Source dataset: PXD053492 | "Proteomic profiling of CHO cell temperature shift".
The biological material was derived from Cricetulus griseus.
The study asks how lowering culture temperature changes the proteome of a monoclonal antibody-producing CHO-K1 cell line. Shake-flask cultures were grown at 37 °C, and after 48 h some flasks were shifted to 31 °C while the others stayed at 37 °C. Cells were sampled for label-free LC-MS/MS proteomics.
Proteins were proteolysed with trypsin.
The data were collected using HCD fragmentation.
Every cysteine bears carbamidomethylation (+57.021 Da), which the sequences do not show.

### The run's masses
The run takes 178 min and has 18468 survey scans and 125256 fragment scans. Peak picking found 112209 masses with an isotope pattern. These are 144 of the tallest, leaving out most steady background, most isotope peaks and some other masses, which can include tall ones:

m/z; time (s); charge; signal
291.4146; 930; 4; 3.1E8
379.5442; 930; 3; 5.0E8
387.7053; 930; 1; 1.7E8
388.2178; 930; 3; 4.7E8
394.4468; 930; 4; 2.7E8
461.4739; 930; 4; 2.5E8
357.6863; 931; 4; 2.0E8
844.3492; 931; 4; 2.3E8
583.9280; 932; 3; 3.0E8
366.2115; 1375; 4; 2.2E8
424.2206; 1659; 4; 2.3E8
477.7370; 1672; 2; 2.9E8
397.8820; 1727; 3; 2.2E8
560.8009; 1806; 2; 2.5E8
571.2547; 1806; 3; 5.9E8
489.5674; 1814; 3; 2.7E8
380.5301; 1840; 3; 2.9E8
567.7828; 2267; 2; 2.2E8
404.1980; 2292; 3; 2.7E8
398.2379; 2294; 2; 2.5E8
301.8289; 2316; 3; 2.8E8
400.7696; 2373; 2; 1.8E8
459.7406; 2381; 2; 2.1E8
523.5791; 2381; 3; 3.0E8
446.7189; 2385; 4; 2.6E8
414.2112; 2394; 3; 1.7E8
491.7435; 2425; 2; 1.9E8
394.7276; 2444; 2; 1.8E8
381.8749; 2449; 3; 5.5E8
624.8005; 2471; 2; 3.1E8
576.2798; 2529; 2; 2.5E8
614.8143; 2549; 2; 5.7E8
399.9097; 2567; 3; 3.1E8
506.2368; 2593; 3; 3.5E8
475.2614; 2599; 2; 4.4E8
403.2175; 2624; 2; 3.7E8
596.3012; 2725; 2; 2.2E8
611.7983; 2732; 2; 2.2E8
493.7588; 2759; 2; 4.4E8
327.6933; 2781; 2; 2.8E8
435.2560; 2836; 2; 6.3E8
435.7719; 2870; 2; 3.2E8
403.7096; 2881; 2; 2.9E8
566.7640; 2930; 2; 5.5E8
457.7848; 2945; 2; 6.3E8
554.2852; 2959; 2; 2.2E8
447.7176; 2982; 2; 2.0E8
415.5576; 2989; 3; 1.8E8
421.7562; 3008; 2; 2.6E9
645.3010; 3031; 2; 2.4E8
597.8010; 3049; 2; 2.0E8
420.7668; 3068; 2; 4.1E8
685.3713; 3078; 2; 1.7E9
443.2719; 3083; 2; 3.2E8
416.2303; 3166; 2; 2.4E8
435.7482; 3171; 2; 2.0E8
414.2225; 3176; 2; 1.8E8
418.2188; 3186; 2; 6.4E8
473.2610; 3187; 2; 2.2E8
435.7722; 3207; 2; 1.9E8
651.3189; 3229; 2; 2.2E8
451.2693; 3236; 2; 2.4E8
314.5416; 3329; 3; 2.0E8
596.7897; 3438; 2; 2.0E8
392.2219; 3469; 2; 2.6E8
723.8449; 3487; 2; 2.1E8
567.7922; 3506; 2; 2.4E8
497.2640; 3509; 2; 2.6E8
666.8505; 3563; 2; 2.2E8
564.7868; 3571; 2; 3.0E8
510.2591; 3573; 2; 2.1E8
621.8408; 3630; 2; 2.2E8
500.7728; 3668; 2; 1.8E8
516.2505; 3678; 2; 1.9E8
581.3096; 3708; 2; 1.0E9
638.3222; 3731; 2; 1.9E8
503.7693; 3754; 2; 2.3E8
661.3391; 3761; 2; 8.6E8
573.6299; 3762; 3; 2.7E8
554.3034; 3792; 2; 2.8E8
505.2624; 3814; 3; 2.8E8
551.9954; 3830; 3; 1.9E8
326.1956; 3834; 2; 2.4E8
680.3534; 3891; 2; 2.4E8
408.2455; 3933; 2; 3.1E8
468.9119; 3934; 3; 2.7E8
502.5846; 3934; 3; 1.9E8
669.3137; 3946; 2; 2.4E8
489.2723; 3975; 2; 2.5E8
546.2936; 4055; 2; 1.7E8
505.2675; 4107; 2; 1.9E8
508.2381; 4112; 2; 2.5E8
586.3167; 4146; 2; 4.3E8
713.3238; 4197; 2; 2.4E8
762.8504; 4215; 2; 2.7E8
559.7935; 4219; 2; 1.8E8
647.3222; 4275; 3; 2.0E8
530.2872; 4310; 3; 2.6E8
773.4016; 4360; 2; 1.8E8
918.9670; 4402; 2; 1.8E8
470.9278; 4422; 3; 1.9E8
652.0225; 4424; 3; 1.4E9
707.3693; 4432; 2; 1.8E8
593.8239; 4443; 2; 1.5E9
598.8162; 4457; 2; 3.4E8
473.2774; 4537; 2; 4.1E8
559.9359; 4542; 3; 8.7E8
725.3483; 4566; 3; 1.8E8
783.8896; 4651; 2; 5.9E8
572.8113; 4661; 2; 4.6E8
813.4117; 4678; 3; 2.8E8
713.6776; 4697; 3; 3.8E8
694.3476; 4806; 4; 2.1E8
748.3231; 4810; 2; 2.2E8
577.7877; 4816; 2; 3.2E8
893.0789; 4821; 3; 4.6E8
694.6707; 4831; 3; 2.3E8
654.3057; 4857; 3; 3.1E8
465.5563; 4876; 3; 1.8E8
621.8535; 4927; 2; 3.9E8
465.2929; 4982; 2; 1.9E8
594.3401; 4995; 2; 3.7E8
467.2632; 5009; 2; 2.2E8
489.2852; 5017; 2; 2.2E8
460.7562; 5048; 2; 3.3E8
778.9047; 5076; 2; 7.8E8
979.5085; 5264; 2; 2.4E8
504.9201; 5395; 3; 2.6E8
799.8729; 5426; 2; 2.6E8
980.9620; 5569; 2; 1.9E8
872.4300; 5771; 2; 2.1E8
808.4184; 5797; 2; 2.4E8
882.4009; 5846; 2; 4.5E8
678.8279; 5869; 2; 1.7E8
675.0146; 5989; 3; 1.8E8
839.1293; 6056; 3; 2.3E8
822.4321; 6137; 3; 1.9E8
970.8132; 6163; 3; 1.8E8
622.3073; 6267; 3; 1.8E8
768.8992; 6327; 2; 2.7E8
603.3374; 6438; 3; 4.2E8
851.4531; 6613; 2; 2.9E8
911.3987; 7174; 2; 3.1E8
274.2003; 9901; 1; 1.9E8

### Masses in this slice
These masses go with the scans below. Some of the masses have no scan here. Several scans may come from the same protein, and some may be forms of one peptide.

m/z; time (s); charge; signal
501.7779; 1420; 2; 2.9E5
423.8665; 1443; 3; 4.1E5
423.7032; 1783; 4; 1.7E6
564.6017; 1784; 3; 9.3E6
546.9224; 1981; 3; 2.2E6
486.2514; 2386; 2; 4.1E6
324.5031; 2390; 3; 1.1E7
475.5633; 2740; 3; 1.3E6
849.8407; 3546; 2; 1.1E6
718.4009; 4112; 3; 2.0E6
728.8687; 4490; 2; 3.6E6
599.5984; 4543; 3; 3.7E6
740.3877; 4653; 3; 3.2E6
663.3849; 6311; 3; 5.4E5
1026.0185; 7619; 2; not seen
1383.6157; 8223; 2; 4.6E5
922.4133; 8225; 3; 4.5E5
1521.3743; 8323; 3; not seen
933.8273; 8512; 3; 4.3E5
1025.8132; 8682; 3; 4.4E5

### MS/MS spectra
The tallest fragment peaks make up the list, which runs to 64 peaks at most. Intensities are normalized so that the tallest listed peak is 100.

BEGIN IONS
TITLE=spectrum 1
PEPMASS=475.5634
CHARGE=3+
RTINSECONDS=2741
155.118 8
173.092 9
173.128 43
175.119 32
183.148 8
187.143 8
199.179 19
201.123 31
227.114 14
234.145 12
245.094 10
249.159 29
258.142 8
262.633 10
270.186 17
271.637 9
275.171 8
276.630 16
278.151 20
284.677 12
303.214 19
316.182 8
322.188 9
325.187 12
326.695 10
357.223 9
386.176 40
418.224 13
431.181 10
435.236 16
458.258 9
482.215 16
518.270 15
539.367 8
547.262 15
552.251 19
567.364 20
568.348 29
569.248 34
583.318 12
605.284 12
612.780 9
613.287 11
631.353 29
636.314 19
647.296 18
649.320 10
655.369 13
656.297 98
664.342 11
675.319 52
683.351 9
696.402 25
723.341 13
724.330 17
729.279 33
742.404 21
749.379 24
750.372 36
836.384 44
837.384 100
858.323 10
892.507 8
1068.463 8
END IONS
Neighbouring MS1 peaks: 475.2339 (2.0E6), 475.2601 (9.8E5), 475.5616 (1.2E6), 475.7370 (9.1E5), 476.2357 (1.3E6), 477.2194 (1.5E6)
Peptide call: LSRPLECSCFR (0.99)
Explained peaks:
* 175.119 = y1
* 322.188 = y2
* 482.215 = y3
* 569.248 = y4
* 729.279 = y5
* 858.323 = y6
* 1068.463 = y8
* 612.780 = y9++
* 656.297 = y10++
* 201.123 = b2
* 357.223 = b3
* 567.364 = b5
* 696.402 = b6
* 552.251 = b9++
* 647.296 = y10-H2O++
* 173.128 = a2
* 539.367 = a5
* 613.287 = y9++ isotope

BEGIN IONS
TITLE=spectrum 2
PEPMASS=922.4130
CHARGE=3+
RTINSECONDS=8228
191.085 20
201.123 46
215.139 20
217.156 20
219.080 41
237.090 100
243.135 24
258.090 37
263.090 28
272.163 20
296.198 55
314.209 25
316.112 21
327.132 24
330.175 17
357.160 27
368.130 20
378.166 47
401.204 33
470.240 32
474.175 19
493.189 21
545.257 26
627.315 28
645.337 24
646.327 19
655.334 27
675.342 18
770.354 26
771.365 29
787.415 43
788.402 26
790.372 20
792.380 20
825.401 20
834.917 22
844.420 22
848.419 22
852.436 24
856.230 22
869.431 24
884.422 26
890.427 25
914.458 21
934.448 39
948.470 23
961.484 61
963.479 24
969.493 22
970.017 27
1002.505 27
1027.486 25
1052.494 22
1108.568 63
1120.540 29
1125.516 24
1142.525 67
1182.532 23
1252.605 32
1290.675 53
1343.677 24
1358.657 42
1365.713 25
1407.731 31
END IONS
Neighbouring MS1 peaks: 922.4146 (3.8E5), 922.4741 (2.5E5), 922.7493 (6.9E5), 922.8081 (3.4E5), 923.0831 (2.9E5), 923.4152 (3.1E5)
Peptide call: ISLAEMLEDLHISQDATGEEGASMMS (0.90)
Explained peaks:
* 237.090 = y2
* 368.130 = y3
* 201.123 = b2
* 314.209 = b3
* 645.337 = b6
* 1252.605 = b11
* 1365.713 = b12
* 848.419 = b15++
* 934.448 = b17++
* 1027.486 = b19++
* 1120.540 = b21++
* 219.080 = y2-H2O
* 296.198 = b3-H2O
* 627.315 = b6-H2O
* 869.431 = b8-H2O
* 316.112 = int. GEE
* 401.204 = int. SLAE

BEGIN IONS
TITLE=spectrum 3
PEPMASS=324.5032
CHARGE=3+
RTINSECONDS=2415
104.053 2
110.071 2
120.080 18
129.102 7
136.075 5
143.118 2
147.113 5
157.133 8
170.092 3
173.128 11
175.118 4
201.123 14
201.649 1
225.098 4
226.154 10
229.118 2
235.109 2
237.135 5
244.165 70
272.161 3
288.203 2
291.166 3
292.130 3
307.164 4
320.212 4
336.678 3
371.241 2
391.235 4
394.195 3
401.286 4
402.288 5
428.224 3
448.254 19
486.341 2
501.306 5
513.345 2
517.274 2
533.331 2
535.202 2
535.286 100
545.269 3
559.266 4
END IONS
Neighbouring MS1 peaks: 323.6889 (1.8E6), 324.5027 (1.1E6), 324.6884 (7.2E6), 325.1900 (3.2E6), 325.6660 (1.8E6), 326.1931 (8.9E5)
Peptide call: ALDLMHSGK (0.90)
Explained peaks:
* 147.113 = y1
* 291.166 = y3
* 428.224 = y4
* 559.266 = y5
* 336.678 = y6++
* 394.195 = y7++
* 129.102 = y1-H2O
* 157.133 = a2
* 272.161 = a3
* 104.053 = M immonium
* 110.071 = H immonium

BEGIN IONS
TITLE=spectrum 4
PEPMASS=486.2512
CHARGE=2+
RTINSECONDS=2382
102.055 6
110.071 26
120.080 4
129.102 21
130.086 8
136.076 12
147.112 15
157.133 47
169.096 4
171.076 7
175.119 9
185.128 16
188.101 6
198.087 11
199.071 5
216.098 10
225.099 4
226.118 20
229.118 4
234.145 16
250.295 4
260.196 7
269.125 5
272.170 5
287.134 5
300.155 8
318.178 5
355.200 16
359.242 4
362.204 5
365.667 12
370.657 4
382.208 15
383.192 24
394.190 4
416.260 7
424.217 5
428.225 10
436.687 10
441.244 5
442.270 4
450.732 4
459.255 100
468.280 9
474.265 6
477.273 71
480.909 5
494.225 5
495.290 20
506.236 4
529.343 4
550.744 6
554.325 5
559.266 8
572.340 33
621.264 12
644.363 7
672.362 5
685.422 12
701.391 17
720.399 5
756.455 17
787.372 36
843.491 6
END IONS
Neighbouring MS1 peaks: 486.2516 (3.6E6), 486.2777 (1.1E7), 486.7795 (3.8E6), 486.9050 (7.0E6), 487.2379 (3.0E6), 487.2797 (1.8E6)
Same neutral mass as scan 3, in a different charge state. Shared peaks include that scan's y1, y4, y5 and y7++.
Peptide call: ALDLMHSGK (0.99)
Explained peaks:
* 147.112 = y1
* 428.225 = y4
* 559.266 = y5
* 787.372 = y7
* 394.190 = y7++
* 450.732 = y8++
* 185.128 = b2
* 300.155 = b3
* 129.102 = y1-H2O
* 130.086 = y1-NH3
* 157.133 = a2
* 110.071 = H immonium
Likely also present: QSALLPQSK (2+, m/z 486.28): b2 216.098, y2 234.145, b3 287.134, y3 362.204, y4 459.255, y5 572.340, y6 685.422, y7 756.455, y8 843.491

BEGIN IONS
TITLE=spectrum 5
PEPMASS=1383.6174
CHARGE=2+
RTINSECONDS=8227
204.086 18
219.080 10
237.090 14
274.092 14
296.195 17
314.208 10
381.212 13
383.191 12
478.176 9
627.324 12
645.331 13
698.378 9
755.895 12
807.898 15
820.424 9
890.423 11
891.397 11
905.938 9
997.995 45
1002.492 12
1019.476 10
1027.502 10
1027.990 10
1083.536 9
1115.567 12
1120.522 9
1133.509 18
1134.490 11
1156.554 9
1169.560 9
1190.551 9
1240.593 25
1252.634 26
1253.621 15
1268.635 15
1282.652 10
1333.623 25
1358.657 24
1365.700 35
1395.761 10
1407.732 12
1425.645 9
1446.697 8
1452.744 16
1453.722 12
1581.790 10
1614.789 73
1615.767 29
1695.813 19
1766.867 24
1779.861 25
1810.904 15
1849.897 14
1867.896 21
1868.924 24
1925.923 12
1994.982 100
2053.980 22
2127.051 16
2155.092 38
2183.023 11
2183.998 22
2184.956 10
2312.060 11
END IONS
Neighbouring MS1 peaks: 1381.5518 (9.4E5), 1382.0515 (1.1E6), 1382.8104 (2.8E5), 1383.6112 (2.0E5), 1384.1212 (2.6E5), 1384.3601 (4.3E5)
Peptide call: ISLAEMLEDLHISQDATGEEGASMMS isolated at M+1 (0.99)
Explained peaks:
* 237.090 = y2
* 314.208 = b3
* 645.331 = b6
* 1002.492 = b9
* 1115.567 = b10
* 1252.634 = b11
* 1365.700 = b12
* 1452.744 = b13
* 1695.813 = b15
* 1766.867 = b16
* 1867.896 = b17
* 2053.980 = b19
* 1027.502 = b19++
* 2183.023 = b20
* 1120.522 = b21++
* 219.080 = y2-H2O
* 296.195 = b3-H2O
* 627.324 = b6-H2O
* 1849.897 = b17-H2O
* 1190.551 = b23-H2O++

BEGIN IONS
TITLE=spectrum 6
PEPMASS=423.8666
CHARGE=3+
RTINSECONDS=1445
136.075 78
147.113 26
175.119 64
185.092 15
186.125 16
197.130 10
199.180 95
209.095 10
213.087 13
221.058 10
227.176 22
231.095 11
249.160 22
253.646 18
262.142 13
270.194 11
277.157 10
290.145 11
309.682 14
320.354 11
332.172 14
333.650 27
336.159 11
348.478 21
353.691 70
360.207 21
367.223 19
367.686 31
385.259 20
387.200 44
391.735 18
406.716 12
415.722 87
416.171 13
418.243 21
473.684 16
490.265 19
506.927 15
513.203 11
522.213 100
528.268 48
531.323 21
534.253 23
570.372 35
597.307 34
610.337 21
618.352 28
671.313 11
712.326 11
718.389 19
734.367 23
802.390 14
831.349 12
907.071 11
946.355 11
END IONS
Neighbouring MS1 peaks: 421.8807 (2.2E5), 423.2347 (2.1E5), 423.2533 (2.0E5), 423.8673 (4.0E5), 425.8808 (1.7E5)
Peptide call: IIPDCHADNSK (0.99)
Explained peaks:
* 147.113 = y1
* 534.253 = y5
* 671.313 = y6
* 336.159 = y6++
* 831.349 = y7
* 416.171 = y7++
* 946.355 = y8
* 473.684 = y8++
* 522.213 = y9++
* 348.478 = y9+++
* 227.176 = b2
* 513.203 = y9-H2O++
* 199.180 = a2

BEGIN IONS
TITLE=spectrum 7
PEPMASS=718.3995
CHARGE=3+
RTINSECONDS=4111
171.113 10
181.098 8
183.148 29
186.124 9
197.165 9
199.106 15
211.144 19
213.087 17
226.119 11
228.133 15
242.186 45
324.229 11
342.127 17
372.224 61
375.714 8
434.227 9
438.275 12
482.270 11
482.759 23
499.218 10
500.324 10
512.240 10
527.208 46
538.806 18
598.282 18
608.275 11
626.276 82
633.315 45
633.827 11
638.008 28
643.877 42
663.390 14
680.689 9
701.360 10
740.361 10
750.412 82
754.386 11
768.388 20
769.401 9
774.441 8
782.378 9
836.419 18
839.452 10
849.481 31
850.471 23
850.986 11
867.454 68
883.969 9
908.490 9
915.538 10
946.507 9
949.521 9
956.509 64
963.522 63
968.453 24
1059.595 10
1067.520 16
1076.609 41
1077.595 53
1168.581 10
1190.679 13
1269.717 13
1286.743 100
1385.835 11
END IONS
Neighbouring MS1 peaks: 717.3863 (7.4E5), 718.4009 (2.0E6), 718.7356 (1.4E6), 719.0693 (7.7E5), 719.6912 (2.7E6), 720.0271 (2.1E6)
Peptide call: LKPDEGGAVPILNVSYKPQK (0.99)
Explained peaks:
* 372.224 = y3
* 500.324 = y4
* 663.390 = y5
* 750.412 = y6
* 375.714 = y6++
* 849.481 = y7
* 963.522 = y8
* 482.270 = y8++
* 1076.609 = y9
* 538.806 = y9++
* 1286.743 = y11
* 643.877 = y11++
* 850.471 = y16++
* 956.509 = y18++
* 638.008 = y18+++
* 242.186 = b2
* 768.388 = b8
* 867.454 = b9
* 434.227 = b9++
* 482.759 = b10++
* 1077.595 = b11
* 1190.679 = b12
* 1269.717 = y11-NH3
* 946.507 = b10-H2O
* 1059.595 = b11-H2O
* 171.113 = int. AV
* 183.148 = int. PI-CO
* 211.144 = int. PI
* 213.087 = int. PD
* 226.119 = int. PQ
* 228.133 = int. LN
* 324.229 = int. PIL
* 342.127 = int. PDE
* 527.208 = int. PDEGGA

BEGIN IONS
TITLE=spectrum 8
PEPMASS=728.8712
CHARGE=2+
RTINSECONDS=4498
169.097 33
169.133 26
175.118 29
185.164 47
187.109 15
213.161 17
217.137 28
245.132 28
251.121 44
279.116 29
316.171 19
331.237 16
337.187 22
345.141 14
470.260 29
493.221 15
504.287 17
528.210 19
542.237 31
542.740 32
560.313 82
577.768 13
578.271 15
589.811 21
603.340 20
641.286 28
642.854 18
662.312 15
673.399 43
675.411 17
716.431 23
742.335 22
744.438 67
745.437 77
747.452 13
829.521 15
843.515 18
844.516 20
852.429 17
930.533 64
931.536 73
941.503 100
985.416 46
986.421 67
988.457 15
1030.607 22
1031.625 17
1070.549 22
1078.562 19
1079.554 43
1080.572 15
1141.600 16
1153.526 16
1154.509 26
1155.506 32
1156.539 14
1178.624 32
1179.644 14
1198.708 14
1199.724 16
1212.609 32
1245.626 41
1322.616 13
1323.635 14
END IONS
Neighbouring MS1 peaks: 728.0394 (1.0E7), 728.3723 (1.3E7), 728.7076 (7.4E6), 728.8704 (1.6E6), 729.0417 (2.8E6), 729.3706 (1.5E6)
Peptide call: LMAAEPEQLGLER (0.99)
Explained peaks:
* 175.118 = y1
* 941.503 = y8
* 1070.549 = y9
* 1141.600 = y10
* 1212.609 = y11
* 245.132 = b2
* 316.171 = b3
* 742.335 = b7
* 217.137 = a2

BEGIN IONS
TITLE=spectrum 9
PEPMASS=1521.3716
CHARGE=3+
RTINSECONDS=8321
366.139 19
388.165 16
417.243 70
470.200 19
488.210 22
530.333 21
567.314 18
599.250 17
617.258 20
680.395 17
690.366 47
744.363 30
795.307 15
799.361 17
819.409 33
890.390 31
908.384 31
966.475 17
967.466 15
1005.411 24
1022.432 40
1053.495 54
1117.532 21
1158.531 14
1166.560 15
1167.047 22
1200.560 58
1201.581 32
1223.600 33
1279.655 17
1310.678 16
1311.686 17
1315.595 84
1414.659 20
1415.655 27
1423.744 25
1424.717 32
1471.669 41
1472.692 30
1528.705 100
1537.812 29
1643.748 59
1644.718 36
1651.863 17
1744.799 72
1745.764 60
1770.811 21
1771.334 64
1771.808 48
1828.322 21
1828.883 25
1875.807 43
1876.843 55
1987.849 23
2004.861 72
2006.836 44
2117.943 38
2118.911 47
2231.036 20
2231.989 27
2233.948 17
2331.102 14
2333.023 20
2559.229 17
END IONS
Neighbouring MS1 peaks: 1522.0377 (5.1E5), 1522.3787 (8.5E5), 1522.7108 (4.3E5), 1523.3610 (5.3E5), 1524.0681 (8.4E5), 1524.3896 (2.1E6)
Peptide call: EFGATECINPQEFNKPIQEVLIEMTDGGVDFSFECIGNVK (0.99)
Explained peaks:
* 417.243 = y4
* 530.333 = y5
* 690.366 = y6
* 819.409 = y7
* 966.475 = y8
* 1053.495 = y9
* 1200.560 = y10
* 1315.595 = y11
* 1414.659 = y12
* 1471.669 = y13
* 1528.705 = y14
* 1643.748 = y15
* 1744.799 = y16
* 1875.807 = y17
* 2004.861 = y18
* 2117.943 = y19
* 2231.036 = y20
* 795.307 = b7
* 908.384 = b8
* 1022.432 = b9
* 1166.560 = b20++
* 1279.655 = b22++
* 1987.849 = y18-NH3
* 488.210 = b5-H2O
* 617.258 = b6-H2O
* 1005.411 = b9-NH3
* 388.165 = int. CIN
* 567.314 = int. PIQEV
* 680.395 = int. PIQEVL
* 744.363 = int. PQEFNK
* 1415.655 = y12 isotope

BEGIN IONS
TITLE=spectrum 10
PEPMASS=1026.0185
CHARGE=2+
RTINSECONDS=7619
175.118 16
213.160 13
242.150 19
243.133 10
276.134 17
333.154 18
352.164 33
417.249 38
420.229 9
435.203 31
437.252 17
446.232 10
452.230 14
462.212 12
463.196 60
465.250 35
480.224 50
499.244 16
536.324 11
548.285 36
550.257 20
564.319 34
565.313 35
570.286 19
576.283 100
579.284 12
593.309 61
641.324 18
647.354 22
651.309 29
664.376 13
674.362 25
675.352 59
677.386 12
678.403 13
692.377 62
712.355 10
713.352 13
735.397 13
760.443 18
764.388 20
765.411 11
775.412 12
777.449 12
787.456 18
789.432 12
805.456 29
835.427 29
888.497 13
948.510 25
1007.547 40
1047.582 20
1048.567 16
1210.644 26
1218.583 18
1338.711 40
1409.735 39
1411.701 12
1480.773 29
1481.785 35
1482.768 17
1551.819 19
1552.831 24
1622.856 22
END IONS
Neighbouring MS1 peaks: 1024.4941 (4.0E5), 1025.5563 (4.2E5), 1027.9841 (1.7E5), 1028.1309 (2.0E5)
Peptide call: ADLQAAAAQYVLALTGSSSGR isolated at M+1 (0.90)
Explained peaks:
* 175.118 = y1
* 550.257 = y6
* 651.309 = y7
* 764.388 = y8
* 835.427 = y9
* 948.510 = y10
* 1047.582 = y11
* 1210.644 = y12
* 1338.711 = y13
* 1409.735 = y14
* 1480.773 = y15
* 1551.819 = y16
* 1622.856 = y17
* 499.244 = b5
* 570.286 = b6
* 641.324 = b7
* 712.355 = b8
* 713.352 = b8 isotope
* 1481.785 = y15 isotope
* 1552.831 = y16 isotope

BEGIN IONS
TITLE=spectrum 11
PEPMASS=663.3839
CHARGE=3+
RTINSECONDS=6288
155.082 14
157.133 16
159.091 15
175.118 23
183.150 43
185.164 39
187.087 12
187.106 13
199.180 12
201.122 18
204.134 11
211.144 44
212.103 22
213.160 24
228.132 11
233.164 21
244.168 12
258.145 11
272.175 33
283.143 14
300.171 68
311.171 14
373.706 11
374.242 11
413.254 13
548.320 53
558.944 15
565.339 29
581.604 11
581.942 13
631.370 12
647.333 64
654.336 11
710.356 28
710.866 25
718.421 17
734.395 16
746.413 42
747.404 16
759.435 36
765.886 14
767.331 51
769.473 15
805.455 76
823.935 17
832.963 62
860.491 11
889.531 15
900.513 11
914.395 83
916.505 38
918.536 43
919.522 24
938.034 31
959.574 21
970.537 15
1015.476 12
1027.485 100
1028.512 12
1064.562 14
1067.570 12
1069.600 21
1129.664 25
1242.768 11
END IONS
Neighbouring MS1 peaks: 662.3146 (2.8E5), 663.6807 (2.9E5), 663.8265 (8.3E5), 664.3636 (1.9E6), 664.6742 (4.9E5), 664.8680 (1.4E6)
Peptide call: LPIPRPGEVLGLVGTN[+0.9840]GIGK (0.95)
Explained peaks:
* 204.134 = y2
* 374.242 = y4
* 647.333 = y7
* 746.413 = y8
* 373.706 = y8++
* 916.505 = y10
* 832.963 = y17++
* 938.034 = y19++
* 211.144 = b2
* 860.491 = b8
* 959.574 = b9
* 1129.664 = b11
* 565.339 = b11++
* 1242.768 = b12
* 187.106 = y2-NH3
* 183.150 = a2
* 228.132 = int. GIG
* 258.145 = int. VGT

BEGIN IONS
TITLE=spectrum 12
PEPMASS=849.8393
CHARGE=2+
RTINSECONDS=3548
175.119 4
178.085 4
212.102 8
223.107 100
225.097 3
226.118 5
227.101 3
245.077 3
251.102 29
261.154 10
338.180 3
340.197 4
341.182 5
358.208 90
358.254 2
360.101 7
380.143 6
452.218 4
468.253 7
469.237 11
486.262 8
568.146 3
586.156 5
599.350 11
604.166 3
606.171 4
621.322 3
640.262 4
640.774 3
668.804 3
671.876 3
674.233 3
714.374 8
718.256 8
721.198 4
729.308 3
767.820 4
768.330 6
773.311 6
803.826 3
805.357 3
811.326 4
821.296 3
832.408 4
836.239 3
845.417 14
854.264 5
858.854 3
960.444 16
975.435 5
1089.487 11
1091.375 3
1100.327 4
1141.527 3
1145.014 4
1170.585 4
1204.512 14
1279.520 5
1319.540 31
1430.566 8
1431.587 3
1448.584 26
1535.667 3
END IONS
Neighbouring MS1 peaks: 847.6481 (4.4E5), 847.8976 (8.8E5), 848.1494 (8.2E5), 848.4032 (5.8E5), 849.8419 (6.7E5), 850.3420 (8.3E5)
Peptide call: SYEDDEDMDLQPNK (0.99)
Explained peaks:
* 261.154 = y2
* 358.208 = y3
* 486.262 = y4
* 599.350 = y5
* 714.374 = y6
* 845.417 = y7
* 960.444 = y8
* 1089.487 = y9
* 1204.512 = y10
* 1319.540 = y11
* 1448.584 = y12
* 251.102 = b2
* 380.143 = b3
* 854.264 = b7
* 1100.327 = b9
* 340.197 = y3-H2O
* 341.182 = y3-NH3
* 468.253 = y4-H2O
* 469.237 = y4-NH3
* 1430.566 = y12-H2O
* 223.107 = a2
* 212.102 = int. PN
* 226.118 = int. QP
* 245.077 = int. ED
* 360.101 = int. EDD

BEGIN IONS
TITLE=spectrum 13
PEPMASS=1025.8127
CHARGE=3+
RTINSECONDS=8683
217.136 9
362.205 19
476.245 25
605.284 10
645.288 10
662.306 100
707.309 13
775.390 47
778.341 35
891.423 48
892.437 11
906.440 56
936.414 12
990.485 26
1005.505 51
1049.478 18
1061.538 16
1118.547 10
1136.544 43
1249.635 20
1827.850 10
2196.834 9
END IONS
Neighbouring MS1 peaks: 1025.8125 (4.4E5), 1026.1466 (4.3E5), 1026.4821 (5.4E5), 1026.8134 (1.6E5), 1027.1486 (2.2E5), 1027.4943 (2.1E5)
Peptide call: MGEFELAIVAGEFTDSEIMVMLGENGTGK (0.99)
Explained peaks:
* 362.205 = y4
* 476.245 = y5
* 605.284 = y6
* 662.306 = y7
* 775.390 = y8
* 906.440 = y9
* 1005.505 = y10
* 1136.544 = y11
* 1249.635 = y12
* 707.309 = b6
* 778.341 = b7
* 891.423 = b8
* 990.485 = b9
* 1061.538 = b10
* 1118.547 = b11
* 645.288 = y7-NH3

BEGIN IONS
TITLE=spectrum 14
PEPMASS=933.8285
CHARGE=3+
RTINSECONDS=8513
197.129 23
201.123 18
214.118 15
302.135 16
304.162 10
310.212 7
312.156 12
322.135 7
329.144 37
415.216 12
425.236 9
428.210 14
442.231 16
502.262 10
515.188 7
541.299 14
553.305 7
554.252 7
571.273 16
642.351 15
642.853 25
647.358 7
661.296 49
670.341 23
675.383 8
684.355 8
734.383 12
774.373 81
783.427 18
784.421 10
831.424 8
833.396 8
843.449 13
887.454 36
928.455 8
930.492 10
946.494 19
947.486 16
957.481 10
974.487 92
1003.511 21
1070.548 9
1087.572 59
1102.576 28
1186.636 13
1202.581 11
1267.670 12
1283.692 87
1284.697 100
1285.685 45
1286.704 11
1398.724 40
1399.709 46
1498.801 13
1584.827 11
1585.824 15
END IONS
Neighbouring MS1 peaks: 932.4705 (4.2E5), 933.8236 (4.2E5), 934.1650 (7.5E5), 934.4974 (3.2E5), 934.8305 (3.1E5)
Peptide call: VNDVLELYGVLSVDPVLSILNNEER (0.99)
Explained peaks:
* 304.162 = y2
* 661.296 = y5
* 774.373 = y6
* 887.454 = y7
* 974.487 = y8
* 1087.572 = y9
* 1186.636 = y10
* 1283.692 = y11
* 642.351 = y11++
* 1398.724 = y12
* 1584.827 = y14
* 214.118 = b2
* 329.144 = b3
* 428.210 = b4
* 541.299 = b5
* 670.341 = b6
* 783.427 = b7
* 946.494 = b8
* 1003.511 = b9
* 1102.576 = b10
* 1070.548 = y9-NH3
* 1284.697 = b12-H2O
* 1285.685 = b12-NH3
* 1498.801 = b14-H2O
* 197.129 = int. PV
* 201.123 = int. LS
* 302.135 = int. SVD
* 310.212 = int. PVL
* 312.156 = int. VDP
* 415.216 = int. LSVD
* 425.236 = int. DPVL
* 442.231 = int. NDVL
* 1585.824 = y14 isotope

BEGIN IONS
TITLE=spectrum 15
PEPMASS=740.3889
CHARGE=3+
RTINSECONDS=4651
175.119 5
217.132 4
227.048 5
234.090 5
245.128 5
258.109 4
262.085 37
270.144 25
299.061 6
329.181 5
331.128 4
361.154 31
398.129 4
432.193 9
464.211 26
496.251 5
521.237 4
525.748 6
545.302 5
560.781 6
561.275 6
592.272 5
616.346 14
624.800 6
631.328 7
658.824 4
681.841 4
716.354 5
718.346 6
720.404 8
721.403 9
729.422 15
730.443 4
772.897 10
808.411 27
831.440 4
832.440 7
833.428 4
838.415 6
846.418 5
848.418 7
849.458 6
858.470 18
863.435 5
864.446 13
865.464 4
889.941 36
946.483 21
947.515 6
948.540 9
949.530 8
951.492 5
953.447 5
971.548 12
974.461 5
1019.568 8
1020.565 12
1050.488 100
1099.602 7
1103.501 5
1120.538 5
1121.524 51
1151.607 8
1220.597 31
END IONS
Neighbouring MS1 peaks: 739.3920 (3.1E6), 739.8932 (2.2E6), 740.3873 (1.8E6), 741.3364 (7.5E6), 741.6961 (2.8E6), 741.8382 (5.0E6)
Peptide call: QLQHIDQQEQLELAQELR (0.90)
Explained peaks:
* 175.119 = y1
* 545.302 = y4
* 616.346 = y5
* 729.422 = y6
* 858.470 = y7
* 971.548 = y8
* 1099.602 = y9
* 863.435 = b7
* 496.251 = b8++
* 1120.538 = b9
* 624.800 = b10++
* 848.418 = y14-NH3++
* 245.128 = b4-H2O++
* 718.346 = b6-NH3
* 846.418 = b7-NH3
* 974.461 = b8-NH3
* 1103.501 = b9-NH3
Likely also present: TCVAPDVFAENMK (2+, m/z 741.34): b2 262.085, b3 361.154, b4 432.193, y4 521.237, y5 592.272, y7 838.415, y9 1050.488, y10 1121.524, y11 1220.597

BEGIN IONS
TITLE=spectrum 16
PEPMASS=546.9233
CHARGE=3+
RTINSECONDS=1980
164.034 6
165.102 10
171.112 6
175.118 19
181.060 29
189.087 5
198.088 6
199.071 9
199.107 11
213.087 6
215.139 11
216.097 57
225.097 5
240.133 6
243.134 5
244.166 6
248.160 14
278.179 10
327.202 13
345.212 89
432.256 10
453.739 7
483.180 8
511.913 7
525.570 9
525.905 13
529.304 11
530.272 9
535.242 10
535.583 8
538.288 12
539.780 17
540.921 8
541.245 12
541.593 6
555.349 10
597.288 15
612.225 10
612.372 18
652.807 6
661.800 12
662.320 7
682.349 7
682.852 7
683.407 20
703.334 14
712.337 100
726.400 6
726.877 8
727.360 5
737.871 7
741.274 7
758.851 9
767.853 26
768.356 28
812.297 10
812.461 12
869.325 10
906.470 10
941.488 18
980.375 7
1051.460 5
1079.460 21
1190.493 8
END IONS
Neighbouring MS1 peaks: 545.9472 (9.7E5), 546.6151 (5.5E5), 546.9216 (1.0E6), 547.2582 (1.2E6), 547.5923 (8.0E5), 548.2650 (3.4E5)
Peptide call: SQTEDHEEAGPLPTK (0.99)
Explained peaks:
* 248.160 = y2
* 345.212 = y3
* 555.349 = y5
* 278.179 = y5++
* 612.372 = y6
* 683.407 = y7
* 941.488 = y9
* 539.780 = y10++
* 597.288 = y11++
* 712.337 = y13++
* 216.097 = b2
* 327.202 = y3-H2O
* 652.807 = y12-H2O++
* 703.334 = y13-H2O++
* 767.853 = y14-NH3++
* 198.088 = b2-H2O
* 199.071 = b2-NH3
* 540.921 = parent-H2O+++
* 541.245 = parent-NH3+++
* 171.112 = int. PT-CO
* 199.107 = int. PT
* 483.180 = int. TEDH
* 768.356 = y14-NH3++ isotope

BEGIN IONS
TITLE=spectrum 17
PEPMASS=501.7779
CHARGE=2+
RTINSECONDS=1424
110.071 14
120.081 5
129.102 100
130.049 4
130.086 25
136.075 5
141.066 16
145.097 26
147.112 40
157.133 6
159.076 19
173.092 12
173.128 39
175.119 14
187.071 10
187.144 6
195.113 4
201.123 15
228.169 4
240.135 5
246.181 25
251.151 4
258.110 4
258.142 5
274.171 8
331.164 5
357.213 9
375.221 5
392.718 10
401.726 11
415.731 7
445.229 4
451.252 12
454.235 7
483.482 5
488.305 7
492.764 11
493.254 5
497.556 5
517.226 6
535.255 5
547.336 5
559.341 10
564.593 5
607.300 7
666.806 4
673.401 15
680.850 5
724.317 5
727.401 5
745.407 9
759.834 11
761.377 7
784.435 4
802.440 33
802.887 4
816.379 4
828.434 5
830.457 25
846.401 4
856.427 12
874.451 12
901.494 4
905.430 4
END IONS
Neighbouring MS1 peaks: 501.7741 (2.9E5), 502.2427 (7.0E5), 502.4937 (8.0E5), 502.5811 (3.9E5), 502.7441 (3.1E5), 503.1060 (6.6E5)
Peptide call: KEGEALEVK (0.99)
Explained peaks:
* 147.112 = y1
* 246.181 = y2
* 375.221 = y3
* 488.305 = y4
* 559.341 = y5
* 745.407 = y7
* 874.451 = y8
* 258.142 = b2
* 856.427 = b8
* 129.102 = y1-H2O
* 130.086 = y1-NH3
* 228.169 = y2-H2O
* 357.213 = y3-H2O
* 727.401 = y7-H2O
* 240.135 = b2-H2O
* 492.764 = parent-H2O++
* 493.254 = parent-NH3++

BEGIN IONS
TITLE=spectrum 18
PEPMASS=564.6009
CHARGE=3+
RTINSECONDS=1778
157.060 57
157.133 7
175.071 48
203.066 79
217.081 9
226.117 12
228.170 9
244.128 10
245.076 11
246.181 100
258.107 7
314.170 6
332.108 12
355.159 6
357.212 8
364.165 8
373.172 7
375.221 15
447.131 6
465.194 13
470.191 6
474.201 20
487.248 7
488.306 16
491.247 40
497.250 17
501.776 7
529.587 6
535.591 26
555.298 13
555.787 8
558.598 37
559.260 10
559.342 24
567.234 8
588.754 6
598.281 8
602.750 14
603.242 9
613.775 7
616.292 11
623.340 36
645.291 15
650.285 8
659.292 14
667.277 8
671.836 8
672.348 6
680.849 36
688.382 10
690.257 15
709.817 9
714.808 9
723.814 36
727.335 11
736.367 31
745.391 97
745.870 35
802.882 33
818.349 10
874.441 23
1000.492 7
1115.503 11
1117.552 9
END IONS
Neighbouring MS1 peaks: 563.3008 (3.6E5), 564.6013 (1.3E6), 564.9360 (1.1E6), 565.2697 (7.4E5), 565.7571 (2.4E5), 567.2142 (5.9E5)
Compared with scan 17, the neutral mass is about 689.24 Da heavier. The peaks in common include scan 17's y2, y3, y4, y5 and y8.
Peptide call: SDEDKDKEGEALEVK (0.99)
Explained peaks:
* 246.181 = y2
* 375.221 = y3
* 488.306 = y4
* 559.342 = y5
* 688.382 = y6
* 874.441 = y8
* 501.776 = y9++
* 623.340 = y11++
* 680.849 = y12++
* 497.250 = y13+++
* 802.882 = y14++
* 535.591 = y14+++
* 203.066 = b2
* 332.108 = b3
* 447.131 = b4
* 690.257 = b6
* 818.349 = b7
* 474.201 = b8++
* 567.234 = b10++
* 602.750 = b11++
* 659.292 = b12++
* 723.814 = b13++
* 228.170 = y2-H2O
* 357.212 = y3-H2O
* 671.836 = y12-H2O++
* 736.367 = y13-H2O++
* 465.194 = b8-H2O++
* 650.285 = b12-H2O++
* 714.808 = b13-H2O++
* 175.071 = a2
* 558.598 = parent-H2O+++
* 217.081 = int. DE-CO
* 244.128 = int. DK
* 245.076 = int. DE
* 258.107 = int. GEA
* 314.170 = int. EAL
* 355.159 = int. EDK-H2O
* 373.172 = int. EDK
* 487.248 = int. DKDK

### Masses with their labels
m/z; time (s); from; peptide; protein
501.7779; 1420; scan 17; KEGEALEVK; Mitochondrial import receptor subunit TOM70 (A0A8C2L7S6)
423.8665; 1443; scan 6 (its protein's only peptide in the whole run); IIPDCHADNSK; Usf2 (rests on one peptide)
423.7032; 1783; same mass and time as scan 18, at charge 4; SDEDKDKEGEALEVK; Mitochondrial import receptor subunit TOM70 (A0A8C2L7S6)
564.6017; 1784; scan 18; SDEDKDKEGEALEVK; Mitochondrial import receptor subunit TOM70 (A0A8C2L7S6)
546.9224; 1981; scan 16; SQTEDHEEAGPLPTK; Tmem59
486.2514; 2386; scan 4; ALDLMHSGK; Adh5
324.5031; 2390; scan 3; ALDLMHSGK; Adh5
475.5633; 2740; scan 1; LSRPLECSCFR; a variant or close relative of Rraga
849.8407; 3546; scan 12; SYEDDEDMDLQPNK; Mcmbp
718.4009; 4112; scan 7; LKPDEGGAVPILNVSYKPQK; ATP-binding cassette sub-family E member 1 (A0A061I9K1)
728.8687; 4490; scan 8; LMAAEPEQLGLER; Hgh1
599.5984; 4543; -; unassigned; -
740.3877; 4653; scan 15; QLQHIDQQEQLELAQELR; Hgh1
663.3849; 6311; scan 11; LPIPRPGEVLGLVGTN[+0.9840]GIGK; ATP-binding cassette sub-family E member 1 (A0A061I9K1)
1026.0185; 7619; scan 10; ADLQAAAAQYVLALTGSSSGR isolated at M+1; Hgh1
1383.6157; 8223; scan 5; ISLAEMLEDLHISQDATGEEGASMMS isolated at M+1; Histone H3.3 (G3HHB8)
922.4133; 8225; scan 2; ISLAEMLEDLHISQDATGEEGASMMS; Histone H3.3 (G3HHB8)
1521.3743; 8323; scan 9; EFGATECINPQEFNKPIQEVLIEMTDGGVDFSFECIGNVK; Adh5
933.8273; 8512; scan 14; VNDVLELYGVLSVDPVLSILNNEER; Mcmbp
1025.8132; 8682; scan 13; MGEFELAIVAGEFTDSEIMVMLGENGTGK; ATP-binding cassette sub-family E member 1 (A0A061I9K1)

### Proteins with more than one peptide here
- Scans 3, 4 and 9: 2 peptides of S-(hydroxymethyl)glutathione dehydrogenase (Adh5, A0A061ILB4). These scans cover residues 234-273 and 358-366 of its 374 residues.
- Scans 7, 11 and 13: 3 peptides of ATP-binding cassette sub-family E member 1 (H671_3g9711, A0A061I9K1). These scans cover residues 152-171, 412-440 and 451-470 of its 654 residues.
- Scans 8, 10 and 15: 3 peptides of Protein HGH1 homolog (Hgh1, A0A3L7I2W2). These scans cover residues 40-60, 152-164 and 369-386 of its 393 residues.
- Scans 12 and 14: 2 peptides of Mini-chromosome maintenance complex-binding protein (Mcmbp, A0A8C2QEH9). These scans cover residues 167-180 and 252-276 of its 642 residues.
- Scans 17 and 18: 2 peptides of Mitochondrial import receptor subunit TOM70 (A0A8C2L7S6). These scans cover residues 284-298 of its 624 residues.